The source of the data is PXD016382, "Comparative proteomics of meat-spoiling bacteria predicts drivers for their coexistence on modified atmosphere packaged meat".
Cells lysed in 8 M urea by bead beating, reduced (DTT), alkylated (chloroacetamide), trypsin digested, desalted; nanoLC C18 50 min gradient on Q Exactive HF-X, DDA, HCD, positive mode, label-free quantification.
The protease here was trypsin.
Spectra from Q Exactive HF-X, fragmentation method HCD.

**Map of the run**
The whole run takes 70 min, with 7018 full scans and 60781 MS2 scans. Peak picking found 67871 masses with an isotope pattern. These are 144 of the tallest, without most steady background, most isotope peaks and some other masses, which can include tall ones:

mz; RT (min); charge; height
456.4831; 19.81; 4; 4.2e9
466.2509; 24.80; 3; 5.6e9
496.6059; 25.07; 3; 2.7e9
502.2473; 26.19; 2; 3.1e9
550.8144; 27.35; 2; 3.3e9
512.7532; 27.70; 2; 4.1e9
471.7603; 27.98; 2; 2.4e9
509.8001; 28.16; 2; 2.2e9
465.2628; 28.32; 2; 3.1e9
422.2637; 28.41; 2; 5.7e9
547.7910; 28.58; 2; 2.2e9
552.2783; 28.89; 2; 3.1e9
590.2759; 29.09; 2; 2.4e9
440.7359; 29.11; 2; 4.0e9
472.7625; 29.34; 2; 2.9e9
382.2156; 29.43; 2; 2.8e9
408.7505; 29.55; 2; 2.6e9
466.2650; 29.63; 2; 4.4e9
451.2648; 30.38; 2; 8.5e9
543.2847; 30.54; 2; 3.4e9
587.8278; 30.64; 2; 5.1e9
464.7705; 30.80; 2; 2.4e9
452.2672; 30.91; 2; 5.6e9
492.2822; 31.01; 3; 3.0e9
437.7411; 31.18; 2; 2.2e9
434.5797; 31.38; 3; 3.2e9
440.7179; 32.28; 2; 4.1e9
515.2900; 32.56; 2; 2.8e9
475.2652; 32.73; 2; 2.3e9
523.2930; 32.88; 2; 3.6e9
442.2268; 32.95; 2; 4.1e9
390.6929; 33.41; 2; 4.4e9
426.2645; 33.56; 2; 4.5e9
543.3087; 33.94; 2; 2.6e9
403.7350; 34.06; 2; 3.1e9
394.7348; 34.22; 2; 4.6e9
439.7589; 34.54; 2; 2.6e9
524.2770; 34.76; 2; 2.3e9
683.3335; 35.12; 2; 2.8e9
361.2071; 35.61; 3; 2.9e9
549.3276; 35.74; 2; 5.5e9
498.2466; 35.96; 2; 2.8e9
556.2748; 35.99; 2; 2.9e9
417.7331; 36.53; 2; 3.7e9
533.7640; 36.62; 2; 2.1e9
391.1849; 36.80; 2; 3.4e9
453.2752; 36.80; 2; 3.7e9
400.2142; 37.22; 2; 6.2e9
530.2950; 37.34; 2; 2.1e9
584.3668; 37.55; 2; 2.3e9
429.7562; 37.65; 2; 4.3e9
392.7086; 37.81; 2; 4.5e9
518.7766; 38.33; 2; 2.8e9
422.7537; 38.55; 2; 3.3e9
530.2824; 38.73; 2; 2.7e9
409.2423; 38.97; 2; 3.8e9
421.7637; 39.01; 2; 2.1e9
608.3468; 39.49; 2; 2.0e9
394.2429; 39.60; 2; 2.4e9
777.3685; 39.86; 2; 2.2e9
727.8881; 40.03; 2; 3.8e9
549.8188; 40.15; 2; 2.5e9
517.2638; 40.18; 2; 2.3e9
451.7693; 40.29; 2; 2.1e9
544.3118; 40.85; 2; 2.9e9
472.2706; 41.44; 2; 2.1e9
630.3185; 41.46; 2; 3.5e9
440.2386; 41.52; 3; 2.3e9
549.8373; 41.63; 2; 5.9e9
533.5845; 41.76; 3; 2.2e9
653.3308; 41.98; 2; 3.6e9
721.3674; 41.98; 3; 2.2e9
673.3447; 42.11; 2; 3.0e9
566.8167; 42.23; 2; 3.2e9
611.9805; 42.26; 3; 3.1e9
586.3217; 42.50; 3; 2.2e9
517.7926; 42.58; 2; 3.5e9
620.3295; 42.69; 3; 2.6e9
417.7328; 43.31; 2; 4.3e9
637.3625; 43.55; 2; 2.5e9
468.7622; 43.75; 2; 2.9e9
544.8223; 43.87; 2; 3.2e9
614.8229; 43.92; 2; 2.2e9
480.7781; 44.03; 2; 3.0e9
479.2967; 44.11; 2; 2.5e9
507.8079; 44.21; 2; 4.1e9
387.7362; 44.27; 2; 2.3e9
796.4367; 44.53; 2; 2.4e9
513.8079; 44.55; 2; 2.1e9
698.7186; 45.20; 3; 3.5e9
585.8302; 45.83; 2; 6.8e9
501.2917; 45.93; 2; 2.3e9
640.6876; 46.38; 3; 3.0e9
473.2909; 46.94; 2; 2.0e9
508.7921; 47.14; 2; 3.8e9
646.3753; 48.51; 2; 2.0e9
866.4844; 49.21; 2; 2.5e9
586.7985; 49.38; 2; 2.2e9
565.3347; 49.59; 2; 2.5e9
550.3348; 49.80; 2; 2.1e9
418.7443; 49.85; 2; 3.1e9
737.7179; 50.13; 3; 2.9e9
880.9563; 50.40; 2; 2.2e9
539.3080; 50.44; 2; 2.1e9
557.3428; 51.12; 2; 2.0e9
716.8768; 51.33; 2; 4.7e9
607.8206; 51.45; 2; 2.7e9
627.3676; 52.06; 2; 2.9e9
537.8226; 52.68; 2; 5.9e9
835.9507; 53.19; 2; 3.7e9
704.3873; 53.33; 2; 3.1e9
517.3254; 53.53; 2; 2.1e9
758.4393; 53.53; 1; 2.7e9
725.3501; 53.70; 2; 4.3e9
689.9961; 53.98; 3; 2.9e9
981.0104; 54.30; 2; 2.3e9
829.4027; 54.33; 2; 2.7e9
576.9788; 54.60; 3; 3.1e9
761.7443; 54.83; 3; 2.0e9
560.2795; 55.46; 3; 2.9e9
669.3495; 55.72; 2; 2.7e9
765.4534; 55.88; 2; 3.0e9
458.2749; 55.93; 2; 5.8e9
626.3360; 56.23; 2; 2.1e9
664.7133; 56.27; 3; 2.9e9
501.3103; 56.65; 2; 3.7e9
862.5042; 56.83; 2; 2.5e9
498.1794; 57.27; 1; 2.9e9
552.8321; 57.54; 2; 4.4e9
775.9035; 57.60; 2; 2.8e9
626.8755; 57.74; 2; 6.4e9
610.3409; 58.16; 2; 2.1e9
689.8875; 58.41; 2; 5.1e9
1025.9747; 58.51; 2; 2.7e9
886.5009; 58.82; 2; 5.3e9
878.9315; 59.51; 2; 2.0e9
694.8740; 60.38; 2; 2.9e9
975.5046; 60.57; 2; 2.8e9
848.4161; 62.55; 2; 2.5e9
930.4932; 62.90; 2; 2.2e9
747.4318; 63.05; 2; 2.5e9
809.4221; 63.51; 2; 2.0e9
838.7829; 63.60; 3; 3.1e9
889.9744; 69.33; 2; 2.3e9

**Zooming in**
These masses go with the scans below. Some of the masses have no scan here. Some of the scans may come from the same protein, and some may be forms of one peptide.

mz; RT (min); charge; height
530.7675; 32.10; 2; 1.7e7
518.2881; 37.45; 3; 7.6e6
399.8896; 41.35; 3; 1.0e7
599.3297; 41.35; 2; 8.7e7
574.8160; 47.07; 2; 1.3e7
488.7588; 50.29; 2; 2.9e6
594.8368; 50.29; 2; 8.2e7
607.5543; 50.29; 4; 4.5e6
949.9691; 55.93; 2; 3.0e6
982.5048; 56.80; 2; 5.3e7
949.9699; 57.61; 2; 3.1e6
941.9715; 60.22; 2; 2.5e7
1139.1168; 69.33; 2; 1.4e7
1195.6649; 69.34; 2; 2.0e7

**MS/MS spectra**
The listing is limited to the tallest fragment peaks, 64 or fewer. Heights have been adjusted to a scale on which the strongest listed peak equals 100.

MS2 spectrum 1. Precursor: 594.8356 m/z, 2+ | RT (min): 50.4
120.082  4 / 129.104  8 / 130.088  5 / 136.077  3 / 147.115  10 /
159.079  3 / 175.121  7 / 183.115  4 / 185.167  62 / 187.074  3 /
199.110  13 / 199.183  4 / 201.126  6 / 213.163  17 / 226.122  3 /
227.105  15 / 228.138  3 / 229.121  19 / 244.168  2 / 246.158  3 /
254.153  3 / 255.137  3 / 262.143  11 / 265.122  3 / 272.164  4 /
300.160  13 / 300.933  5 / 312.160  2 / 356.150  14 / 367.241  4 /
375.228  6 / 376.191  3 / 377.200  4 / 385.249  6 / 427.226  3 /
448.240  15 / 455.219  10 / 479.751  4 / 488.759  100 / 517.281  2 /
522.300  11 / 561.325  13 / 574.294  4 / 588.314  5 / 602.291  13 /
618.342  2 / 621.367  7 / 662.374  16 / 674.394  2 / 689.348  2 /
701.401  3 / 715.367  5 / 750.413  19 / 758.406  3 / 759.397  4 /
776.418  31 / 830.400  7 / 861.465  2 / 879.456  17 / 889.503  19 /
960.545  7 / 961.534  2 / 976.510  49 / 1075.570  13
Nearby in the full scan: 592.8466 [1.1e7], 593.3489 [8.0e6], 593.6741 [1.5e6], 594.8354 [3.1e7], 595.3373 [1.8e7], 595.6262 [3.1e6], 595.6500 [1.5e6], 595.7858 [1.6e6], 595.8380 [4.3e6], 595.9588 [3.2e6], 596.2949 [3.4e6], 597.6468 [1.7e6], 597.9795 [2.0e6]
Best candidate: VIPEEVFIDK
Assignment confidence: almost certain, 99%
Annotated peaks: y1+ = 147.115, y2+ = 262.143, y3+ = 375.228, y4+ = 522.300, y5+ = 621.367, y6+ = 750.413, y7+ = 879.456, y8+ = 976.510, y8++ = 488.759, b2+ = 213.163, y1-H2O+ = 129.104, y1-NH3+ = 130.088, y8-H2O++ = 479.751, a2+ = 185.167, internal PE-CO = 199.110, internal EV-CO = 201.126, internal PE = 227.105, internal EV = 229.121, internal PEE = 356.150, internal EVF = 376.191, internal PEEV = 455.219, internal PEEVF = 602.291, F immonium = 120.082

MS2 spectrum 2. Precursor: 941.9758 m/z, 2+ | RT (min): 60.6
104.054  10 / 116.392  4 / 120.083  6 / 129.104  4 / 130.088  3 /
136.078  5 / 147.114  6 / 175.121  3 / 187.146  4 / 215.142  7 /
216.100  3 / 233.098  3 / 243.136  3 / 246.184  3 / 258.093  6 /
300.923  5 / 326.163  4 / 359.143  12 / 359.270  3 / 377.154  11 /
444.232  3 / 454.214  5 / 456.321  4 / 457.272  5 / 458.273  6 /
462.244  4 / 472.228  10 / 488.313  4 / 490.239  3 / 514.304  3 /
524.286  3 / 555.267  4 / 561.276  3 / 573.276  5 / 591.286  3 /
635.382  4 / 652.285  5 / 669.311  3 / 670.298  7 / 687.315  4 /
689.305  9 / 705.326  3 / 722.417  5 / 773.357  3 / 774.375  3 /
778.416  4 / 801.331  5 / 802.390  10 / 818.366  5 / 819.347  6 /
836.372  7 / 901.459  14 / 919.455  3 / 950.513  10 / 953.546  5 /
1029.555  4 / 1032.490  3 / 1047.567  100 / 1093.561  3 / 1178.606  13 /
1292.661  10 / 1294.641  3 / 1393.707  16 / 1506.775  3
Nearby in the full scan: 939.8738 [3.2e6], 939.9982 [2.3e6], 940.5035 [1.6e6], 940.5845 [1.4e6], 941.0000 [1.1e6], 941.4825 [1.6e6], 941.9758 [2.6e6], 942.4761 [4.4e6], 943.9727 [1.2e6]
Best candidate: GSMTLTNMPPMSFELVK
Assignment confidence: almost certain, 99%
Annotated peaks: y1+ = 147.114, y2+ = 246.184, y3+ = 359.270, y4+ = 488.313, y5+ = 635.382, y6+ = 722.417, y8+ = 950.513, y9+ = 1047.567, y9++ = 524.286, y10+ = 1178.606, y11+ = 1292.661, y12+ = 1393.707, y13+ = 1506.775, b4+ = 377.154, b5+ = 490.239, b6+ = 591.286, b7+ = 705.326, b8+ = 836.372, y1-H2O+ = 129.104, y1-NH3+ = 130.088, y9-H2O+ = 1029.555, b3-H2O+ = 258.093, b4-H2O+ = 359.143, b5-H2O+ = 472.228, b6-H2O+ = 573.276, b7-H2O+ = 687.315, b8-H2O+ = 818.366, b8-NH3+ = 819.347, a5+ = 462.244, internal TL-CO = 187.146, internal TL = 215.142, internal TN = 216.100, internal MT = 233.098, internal EL = 243.136, internal PPMSFE = 689.305, M immonium = 104.054, F immonium = 120.083

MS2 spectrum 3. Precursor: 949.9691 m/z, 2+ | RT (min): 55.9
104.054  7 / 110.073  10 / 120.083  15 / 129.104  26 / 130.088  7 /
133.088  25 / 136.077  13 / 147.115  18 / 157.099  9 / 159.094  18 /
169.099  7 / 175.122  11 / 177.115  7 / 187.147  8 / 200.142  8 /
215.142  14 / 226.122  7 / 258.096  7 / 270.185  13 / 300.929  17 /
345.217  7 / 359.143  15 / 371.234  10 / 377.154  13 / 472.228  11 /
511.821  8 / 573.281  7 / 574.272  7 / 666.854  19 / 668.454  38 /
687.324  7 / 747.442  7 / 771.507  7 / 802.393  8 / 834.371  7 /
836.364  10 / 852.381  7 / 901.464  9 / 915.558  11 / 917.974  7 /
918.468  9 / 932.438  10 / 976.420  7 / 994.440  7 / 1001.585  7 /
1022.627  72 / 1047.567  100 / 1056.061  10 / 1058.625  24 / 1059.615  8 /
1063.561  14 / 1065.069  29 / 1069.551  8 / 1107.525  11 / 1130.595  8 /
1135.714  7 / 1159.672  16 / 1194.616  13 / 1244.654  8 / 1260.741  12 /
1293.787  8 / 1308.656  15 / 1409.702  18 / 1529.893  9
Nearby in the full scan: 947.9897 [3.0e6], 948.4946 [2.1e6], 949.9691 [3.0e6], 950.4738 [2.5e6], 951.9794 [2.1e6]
Against scan 2, this peptide measures about 15.99 Da heavier. The peaks in common include that scan's b4+, y1+ and y9+. Shifted by that mass: scan 2's y10+ to 1194.616, y11+ to 1308.656, y12+ to 1409.702.
Best candidate: GSMTLTNM(ox)PPMSFELVK
Assignment confidence: more likely than not, 80%
Not ruled out: GSMTLTNMPPM(ox)SFELVK (less likely, 10%)
The doubt is over which residue is modified.
Annotated peaks (first sequence): y1+ = 147.115, y9+ = 1047.567, y10+ = 1194.616, y11+ = 1308.656, y12+ = 1409.702, b4+ = 377.154, y1-H2O+ = 129.104, y1-NH3+ = 130.088, y11-CH4SO+ = 1244.654, b3-H2O+ = 258.096, b4-H2O+ = 359.143, b5-H2O+ = 472.228, b6-H2O+ = 573.281, b7-H2O+ = 687.324, precursor-CH4SO++ = 917.974, M immonium = 104.054, F immonium = 120.083, precursor-CH4SO++ iso1 = 918.468

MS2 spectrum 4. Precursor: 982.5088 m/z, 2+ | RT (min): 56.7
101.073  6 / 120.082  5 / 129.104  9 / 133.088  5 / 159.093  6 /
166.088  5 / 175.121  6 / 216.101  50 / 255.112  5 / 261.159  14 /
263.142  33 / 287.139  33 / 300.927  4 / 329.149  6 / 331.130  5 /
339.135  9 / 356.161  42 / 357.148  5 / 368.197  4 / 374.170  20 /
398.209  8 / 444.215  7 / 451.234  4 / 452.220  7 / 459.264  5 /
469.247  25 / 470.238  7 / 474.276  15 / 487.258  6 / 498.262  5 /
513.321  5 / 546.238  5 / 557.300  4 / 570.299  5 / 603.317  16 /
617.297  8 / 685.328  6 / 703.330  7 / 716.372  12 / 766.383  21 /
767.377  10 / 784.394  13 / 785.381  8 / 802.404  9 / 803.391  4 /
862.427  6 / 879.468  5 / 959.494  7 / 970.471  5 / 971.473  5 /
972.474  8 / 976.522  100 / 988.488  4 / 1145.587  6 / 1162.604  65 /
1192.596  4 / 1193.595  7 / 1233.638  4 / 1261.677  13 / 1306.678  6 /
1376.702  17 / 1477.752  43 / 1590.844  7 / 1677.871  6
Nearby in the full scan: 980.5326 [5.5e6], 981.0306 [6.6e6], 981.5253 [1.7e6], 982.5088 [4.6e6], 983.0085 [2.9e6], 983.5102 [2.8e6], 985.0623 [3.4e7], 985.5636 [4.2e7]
Best candidate: TNASITDVWPLYENVNK
Assignment confidence: almost certain, 99%
Annotated peaks: y2+ = 261.159, y4+ = 474.276, y5+ = 603.317, y6+ = 766.383, y7+ = 879.468, y8+ = 976.522, y9+ = 1162.604, y10+ = 1261.677, y11+ = 1376.702, y12+ = 1477.752, y13+ = 1590.844, y14+ = 1677.871, b2+ = 216.101, b3+ = 287.139, b4+ = 374.170, b5+ = 487.258, b7+ = 703.330, b8+ = 802.404, b9+ = 988.488, y1-H2O+ = 129.104, y8-NH3+ = 959.494, y9-NH3+ = 1145.587, b4-H2O+ = 356.161, b4-NH3+ = 357.148, b5-H2O+ = 469.247, b6-H2O+ = 570.299, b7-H2O+ = 685.328, b8-H2O+ = 784.394, b8-NH3+ = 785.381, b9-H2O+ = 970.471, a5+ = 459.264, internal PLYEN = 617.297, internal PLYENV = 716.372, W immonium = 159.093, b9-H2O+ iso1 = 971.473

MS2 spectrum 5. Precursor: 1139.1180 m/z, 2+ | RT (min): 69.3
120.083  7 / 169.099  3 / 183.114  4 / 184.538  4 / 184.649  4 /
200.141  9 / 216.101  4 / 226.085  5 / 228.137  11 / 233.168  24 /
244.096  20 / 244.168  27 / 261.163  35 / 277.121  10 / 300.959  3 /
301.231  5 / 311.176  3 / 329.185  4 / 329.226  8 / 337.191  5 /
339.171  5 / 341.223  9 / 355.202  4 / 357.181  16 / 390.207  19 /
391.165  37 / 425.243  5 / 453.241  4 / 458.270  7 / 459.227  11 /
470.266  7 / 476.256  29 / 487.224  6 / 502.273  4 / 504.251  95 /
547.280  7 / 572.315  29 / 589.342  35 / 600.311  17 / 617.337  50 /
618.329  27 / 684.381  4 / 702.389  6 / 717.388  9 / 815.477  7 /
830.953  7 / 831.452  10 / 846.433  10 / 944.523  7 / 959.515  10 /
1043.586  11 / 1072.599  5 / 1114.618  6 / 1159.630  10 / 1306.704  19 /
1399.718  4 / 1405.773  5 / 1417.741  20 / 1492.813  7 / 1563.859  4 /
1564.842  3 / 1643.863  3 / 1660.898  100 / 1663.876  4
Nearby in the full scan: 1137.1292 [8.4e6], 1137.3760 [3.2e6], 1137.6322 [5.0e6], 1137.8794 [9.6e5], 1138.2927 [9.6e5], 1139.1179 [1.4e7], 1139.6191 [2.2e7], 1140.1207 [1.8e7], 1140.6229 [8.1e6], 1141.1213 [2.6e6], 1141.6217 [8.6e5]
Best candidate: unknown

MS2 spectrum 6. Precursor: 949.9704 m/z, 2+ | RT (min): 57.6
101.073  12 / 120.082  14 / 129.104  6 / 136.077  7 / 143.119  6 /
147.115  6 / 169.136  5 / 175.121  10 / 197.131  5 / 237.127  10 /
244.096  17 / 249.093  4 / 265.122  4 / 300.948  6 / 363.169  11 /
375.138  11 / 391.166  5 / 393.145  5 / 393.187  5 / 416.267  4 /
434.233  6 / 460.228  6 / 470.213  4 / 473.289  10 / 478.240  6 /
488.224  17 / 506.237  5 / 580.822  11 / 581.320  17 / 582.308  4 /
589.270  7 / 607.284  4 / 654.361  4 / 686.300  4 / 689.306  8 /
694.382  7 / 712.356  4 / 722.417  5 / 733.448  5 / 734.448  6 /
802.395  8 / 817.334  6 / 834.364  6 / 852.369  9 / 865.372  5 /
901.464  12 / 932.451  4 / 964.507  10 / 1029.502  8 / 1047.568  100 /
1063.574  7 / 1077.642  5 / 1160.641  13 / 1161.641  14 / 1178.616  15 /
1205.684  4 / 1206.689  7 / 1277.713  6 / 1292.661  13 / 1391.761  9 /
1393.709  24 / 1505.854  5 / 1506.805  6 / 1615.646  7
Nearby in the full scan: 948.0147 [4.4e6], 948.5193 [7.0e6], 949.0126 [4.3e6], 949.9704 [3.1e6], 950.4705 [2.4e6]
Compared with scan 2, this peptide measures about 15.99 Da heavier. The peaks in common include scan 2's y1+, y6+, y9+, y10+, y11+, y12+ and y13+. Moved by the same mass: that scan's b4+ to 393.145, b5+ to 506.237, b6+ to 607.284, b8+ to 852.369.
Best candidate: GSM(ox)TLTNMPPMSFELVK
Assignment confidence: highly likely, 90%
Annotated peaks: y1+ = 147.115, y6+ = 722.417, y9+ = 1047.568, y10+ = 1178.616, y11+ = 1292.661, y12+ = 1393.709, y13+ = 1506.805, b4+ = 393.145, b5+ = 506.237, b6+ = 607.284, b8+ = 852.369, y1-H2O+ = 129.104, b4-H2O+ = 375.138, b5-H2O+ = 488.224, b6-H2O+ = 589.270, b8-H2O+ = 834.364, a5+ = 478.240, internal M(ox)T = 249.093, internal LTNM = 460.228, internal PPMSFE = 689.306, F immonium = 120.082

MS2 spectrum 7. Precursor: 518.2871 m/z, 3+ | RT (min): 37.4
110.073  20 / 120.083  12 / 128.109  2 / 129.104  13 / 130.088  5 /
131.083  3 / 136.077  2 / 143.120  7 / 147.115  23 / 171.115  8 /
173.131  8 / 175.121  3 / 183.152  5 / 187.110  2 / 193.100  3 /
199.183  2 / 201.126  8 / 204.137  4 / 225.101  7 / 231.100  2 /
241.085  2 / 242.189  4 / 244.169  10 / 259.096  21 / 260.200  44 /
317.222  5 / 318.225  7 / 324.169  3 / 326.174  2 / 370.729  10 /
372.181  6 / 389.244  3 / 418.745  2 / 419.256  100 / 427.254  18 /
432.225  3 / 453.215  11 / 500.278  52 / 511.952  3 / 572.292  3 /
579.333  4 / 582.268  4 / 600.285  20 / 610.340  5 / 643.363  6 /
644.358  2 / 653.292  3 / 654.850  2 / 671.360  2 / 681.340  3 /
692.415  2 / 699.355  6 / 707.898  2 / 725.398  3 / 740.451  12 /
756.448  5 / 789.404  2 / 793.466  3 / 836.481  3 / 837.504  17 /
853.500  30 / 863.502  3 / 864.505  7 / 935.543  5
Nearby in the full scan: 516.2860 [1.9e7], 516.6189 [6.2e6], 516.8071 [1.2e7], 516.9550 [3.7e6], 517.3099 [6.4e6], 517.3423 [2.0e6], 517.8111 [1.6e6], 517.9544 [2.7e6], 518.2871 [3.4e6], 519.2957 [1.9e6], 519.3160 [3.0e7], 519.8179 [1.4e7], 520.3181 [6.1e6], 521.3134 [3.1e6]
Best candidate: HSVEFVPLNREPK isolated at M+1
Assignment confidence: almost certain, 99%
Annotated peaks: y1+ = 147.115, y2+ = 244.169, y3++ = 187.110, y5+ = 643.363, y6+ = 756.448, y7+ = 853.500, y7++ = 427.254, y12++ = 707.898, b2+ = 225.101, b3+ = 324.169, b4+ = 453.215, b5+ = 600.285, b6+ = 699.355, b11++ = 654.850, y1-H2O+ = 129.104, y1-NH3+ = 130.088, y7-NH3+ = 836.481, y7-NH3++ = 418.745, y8-NH3+ = 935.543, b6-H2O+ = 681.340, a5+ = 572.292, a6+ = 671.360, precursor-H2O+++ = 511.952, internal PLNRE = 610.340, H immonium = 110.073, F immonium = 120.083

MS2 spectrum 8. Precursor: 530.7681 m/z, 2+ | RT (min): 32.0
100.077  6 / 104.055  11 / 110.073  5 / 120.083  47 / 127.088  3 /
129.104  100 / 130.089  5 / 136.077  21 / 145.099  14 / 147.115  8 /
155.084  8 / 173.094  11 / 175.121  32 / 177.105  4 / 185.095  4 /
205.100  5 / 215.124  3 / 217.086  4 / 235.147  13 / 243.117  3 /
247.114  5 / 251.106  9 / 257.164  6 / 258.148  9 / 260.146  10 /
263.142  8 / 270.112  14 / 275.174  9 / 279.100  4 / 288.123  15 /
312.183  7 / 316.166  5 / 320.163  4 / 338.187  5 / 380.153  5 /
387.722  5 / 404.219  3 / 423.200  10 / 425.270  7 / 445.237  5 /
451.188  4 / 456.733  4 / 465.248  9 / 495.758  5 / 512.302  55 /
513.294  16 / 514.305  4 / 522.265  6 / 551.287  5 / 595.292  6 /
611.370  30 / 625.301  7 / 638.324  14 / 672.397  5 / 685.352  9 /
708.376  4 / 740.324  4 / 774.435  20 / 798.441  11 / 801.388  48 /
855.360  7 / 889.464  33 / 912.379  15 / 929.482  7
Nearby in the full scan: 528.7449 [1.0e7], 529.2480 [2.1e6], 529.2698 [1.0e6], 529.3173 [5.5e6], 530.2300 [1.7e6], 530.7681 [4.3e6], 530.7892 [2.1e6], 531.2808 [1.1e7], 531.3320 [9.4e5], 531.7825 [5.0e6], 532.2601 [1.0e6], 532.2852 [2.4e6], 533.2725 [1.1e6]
Best candidate: MKYSFEQK
Assignment confidence: almost certain, 99%
Annotated peaks: y1+ = 147.115, y2+ = 275.174, y3+ = 404.219, y4+ = 551.287, y5+ = 638.324, y6+ = 801.388, y7+ = 929.482, y7++ = 465.248, b2+ = 260.146, y1-H2O+ = 129.104, y1-NH3+ = 130.089, y2-H2O+ = 257.164, y2-NH3+ = 258.148, y7-NH3++ = 456.733, b2-NH3+ = 243.117, b4-NH3++ = 247.114, M immonium = 104.055, F immonium = 120.083, Y immonium = 136.077
Likely also present: ATDYVSIHR (2+), giving b2+ = 173.094, y1+ = 175.121, b3+ = 288.123, y2+ = 312.183, y3+ = 425.270, b4+ = 451.188, y4+ = 512.302, y5+ = 611.370, y6+ = 774.435, y7+ = 889.464

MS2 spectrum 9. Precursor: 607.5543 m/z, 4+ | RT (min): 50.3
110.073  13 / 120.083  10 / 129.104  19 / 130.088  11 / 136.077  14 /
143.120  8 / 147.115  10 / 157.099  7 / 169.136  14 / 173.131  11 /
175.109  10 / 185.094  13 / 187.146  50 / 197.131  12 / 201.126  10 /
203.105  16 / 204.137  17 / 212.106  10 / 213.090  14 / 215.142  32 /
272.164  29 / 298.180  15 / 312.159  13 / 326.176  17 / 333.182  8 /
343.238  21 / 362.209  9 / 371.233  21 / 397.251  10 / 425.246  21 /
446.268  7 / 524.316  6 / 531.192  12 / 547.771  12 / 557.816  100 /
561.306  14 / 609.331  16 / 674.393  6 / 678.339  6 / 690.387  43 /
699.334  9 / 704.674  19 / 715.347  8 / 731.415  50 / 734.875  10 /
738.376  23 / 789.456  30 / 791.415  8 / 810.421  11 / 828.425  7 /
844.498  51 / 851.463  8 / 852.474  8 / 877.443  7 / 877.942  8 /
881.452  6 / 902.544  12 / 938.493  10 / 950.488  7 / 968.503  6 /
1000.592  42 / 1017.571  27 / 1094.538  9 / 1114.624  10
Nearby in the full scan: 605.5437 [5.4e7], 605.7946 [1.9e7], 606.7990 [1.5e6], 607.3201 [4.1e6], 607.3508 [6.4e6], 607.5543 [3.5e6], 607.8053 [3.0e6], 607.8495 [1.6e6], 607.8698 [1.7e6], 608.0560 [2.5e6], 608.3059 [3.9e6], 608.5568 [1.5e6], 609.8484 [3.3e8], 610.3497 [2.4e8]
Best candidate: TTIPN(deam)MGEINFIHELSETNHK isolated at M+1
Assignment confidence: highly likely, 85%
Not ruled out: TTIPNMGEINFIHELSETNHK isolated at M+2 (less likely, 5%)
The 1 Da shift has two readings: isotope or deamidation.
Annotated peaks (first sequence): y1+ = 147.115, y6+ = 715.347, y7+ = 828.425, y9+ = 1094.538, y9++ = 547.771, y12++ = 734.875, y13++ = 791.415, b2+ = 203.105, y1-H2O+ = 129.104, y1-NH3+ = 130.088, y7-H2O+ = 810.421, b2-H2O+ = 185.094, b3-H2O+ = 298.180, a2+ = 175.109, H immonium = 110.073, F immonium = 120.083

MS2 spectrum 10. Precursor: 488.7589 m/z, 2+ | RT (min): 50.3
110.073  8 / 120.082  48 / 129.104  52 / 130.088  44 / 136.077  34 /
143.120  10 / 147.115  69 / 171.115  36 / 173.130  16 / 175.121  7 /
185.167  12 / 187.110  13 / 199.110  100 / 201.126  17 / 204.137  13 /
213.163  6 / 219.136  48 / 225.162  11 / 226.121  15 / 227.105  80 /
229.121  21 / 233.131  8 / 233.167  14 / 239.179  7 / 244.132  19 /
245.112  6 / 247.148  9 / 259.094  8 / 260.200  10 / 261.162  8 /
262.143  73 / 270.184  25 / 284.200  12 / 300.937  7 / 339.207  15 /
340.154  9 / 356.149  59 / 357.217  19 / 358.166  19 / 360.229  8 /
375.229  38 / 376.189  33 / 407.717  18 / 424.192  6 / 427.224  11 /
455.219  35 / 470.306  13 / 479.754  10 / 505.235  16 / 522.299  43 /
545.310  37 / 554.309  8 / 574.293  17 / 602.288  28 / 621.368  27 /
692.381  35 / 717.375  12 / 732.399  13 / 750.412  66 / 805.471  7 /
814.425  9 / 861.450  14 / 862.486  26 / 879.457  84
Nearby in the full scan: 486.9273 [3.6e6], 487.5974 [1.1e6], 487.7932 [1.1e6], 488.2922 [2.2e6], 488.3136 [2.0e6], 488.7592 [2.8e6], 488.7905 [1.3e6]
Against scan 1, the neutral mass is about 212.15 Da lighter. The two peak together, so the shorter may have broken off the longer in the ion source. Recurring here: scan 1's y1+, y2+, y3+, y4+, y5+, y6+ and y7+.
Best candidate: PEEVFIDK
Assignment confidence: almost certain, 99%
Annotated peaks: y1+ = 147.115, y2+ = 262.143, y3+ = 375.229, y4+ = 522.299, y5+ = 621.368, y6+ = 750.412, y7+ = 879.457, b2+ = 227.105, b3+ = 356.149, b4+ = 455.219, b5+ = 602.288, y1-H2O+ = 129.104, y1-NH3+ = 130.088, y2-H2O+ = 244.132, y3-H2O+ = 357.217, y6-H2O+ = 732.399, y7-H2O+ = 861.450, a2+ = 199.110, a4+ = 427.224, a5+ = 574.293, precursor-H2O++ = 479.754, internal EV-CO = 201.126, internal EV = 229.121, internal FI-CO = 233.167, internal VF = 247.148, internal EE = 259.094, internal FI = 261.162, internal EEV-H2O = 340.154, internal EEV = 358.166, internal EVF = 376.189, internal EEVF = 505.235, F immonium = 120.082

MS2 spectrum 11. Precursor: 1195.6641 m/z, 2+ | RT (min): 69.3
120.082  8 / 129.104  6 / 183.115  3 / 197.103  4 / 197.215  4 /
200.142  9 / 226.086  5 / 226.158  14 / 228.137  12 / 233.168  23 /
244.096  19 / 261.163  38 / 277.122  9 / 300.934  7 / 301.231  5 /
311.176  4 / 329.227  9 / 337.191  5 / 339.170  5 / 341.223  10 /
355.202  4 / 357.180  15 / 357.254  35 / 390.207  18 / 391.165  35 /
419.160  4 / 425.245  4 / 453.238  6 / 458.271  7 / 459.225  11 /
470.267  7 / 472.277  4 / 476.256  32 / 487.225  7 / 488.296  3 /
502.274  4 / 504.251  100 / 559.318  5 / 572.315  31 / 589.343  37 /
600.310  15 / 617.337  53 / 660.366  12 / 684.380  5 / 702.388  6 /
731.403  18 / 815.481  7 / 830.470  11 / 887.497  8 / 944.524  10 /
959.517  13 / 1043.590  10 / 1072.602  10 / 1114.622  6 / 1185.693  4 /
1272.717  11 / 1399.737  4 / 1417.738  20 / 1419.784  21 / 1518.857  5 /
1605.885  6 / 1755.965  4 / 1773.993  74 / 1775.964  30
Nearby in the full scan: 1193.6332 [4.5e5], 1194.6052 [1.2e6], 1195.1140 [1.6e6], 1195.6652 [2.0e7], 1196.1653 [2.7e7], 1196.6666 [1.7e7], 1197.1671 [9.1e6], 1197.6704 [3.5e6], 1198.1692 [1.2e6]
Best candidate: not identified

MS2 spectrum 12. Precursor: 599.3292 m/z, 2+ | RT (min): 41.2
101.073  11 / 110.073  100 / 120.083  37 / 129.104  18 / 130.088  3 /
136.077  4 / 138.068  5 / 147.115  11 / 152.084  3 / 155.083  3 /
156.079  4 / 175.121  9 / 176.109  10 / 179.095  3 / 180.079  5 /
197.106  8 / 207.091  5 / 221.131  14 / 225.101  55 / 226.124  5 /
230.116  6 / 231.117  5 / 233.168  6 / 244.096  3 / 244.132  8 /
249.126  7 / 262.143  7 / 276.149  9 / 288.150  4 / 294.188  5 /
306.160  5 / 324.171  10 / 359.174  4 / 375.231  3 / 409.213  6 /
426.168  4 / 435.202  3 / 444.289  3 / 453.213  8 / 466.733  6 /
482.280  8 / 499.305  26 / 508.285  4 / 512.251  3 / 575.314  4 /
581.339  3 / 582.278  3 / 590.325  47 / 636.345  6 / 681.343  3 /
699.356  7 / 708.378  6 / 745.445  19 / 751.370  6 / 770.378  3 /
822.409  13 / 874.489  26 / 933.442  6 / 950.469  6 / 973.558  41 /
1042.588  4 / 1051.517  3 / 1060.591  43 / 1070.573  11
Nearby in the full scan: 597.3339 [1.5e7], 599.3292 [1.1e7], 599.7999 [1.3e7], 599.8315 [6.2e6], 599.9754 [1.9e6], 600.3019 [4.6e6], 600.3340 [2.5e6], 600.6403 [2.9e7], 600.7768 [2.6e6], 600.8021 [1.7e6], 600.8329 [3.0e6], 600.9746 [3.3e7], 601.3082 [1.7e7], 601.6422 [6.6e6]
Best candidate: HSVEFVPLNR
Assignment confidence: almost certain, 99%
Annotated peaks: y1+ = 175.121, y4+ = 499.305, y6+ = 745.445, y7+ = 874.489, y8+ = 973.558, y9+ = 1060.591, b2+ = 225.101, b3+ = 324.171, b4+ = 453.213, b6+ = 699.356, y4-NH3+ = 482.280, y9-H2O+ = 1042.588, b2-H2O+ = 207.091, b3-H2O+ = 306.160, b4-H2O+ = 435.202, b5-H2O+ = 582.278, b6-H2O+ = 681.343, a2+ = 197.106, precursor-H2O++ = 590.325, H immonium = 110.073, F immonium = 120.083

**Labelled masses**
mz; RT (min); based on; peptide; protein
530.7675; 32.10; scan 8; MKYSFEQK; Polyketide cyclase (A0AB35G1A8)
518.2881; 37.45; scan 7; HSVEFVPLNREPK isolated at M+1; Polyketide cyclase (A0AB35G1A8)
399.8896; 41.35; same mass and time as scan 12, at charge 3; HSVEFVPLNR; Polyketide cyclase (A0AB35G1A8)
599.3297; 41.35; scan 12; HSVEFVPLNR; Polyketide cyclase (A0AB35G1A8)
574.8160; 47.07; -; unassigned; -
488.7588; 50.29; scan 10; PEEVFIDK; Polyketide cyclase (A0AB35G1A8)
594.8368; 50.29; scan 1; VIPEEVFIDK; Polyketide cyclase (A0AB35G1A8)
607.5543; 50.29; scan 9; TTIPN(deam)MGEINFIHELSETNHK isolated at M+1; Polyketide cyclase (A0AB35G1A8)
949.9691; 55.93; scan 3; GSMTLTNM(ox)PPMSFELVK (site uncertain); Polyketide cyclase (A0AB35G1A8)
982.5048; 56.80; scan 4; TNASITDVWPLYENVNK; Polyketide cyclase (A0AB35G1A8)
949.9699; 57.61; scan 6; GSM(ox)TLTNMPPMSFELVK; Polyketide cyclase (A0AB35G1A8)
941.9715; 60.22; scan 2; GSMTLTNMPPMSFELVK; Polyketide cyclase (A0AB35G1A8)
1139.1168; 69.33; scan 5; unassigned; -
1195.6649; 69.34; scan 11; unassigned; -

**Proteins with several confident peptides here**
- Scans 1, 2, 3, 4, 6, 7, 8, 9, 10 and 12: 8 peptides of Polyketide cyclase (KII88_07955, A0AB35G1A8). These scans cover residues 1-25, 48-95 and 101-113 of its 144 residues.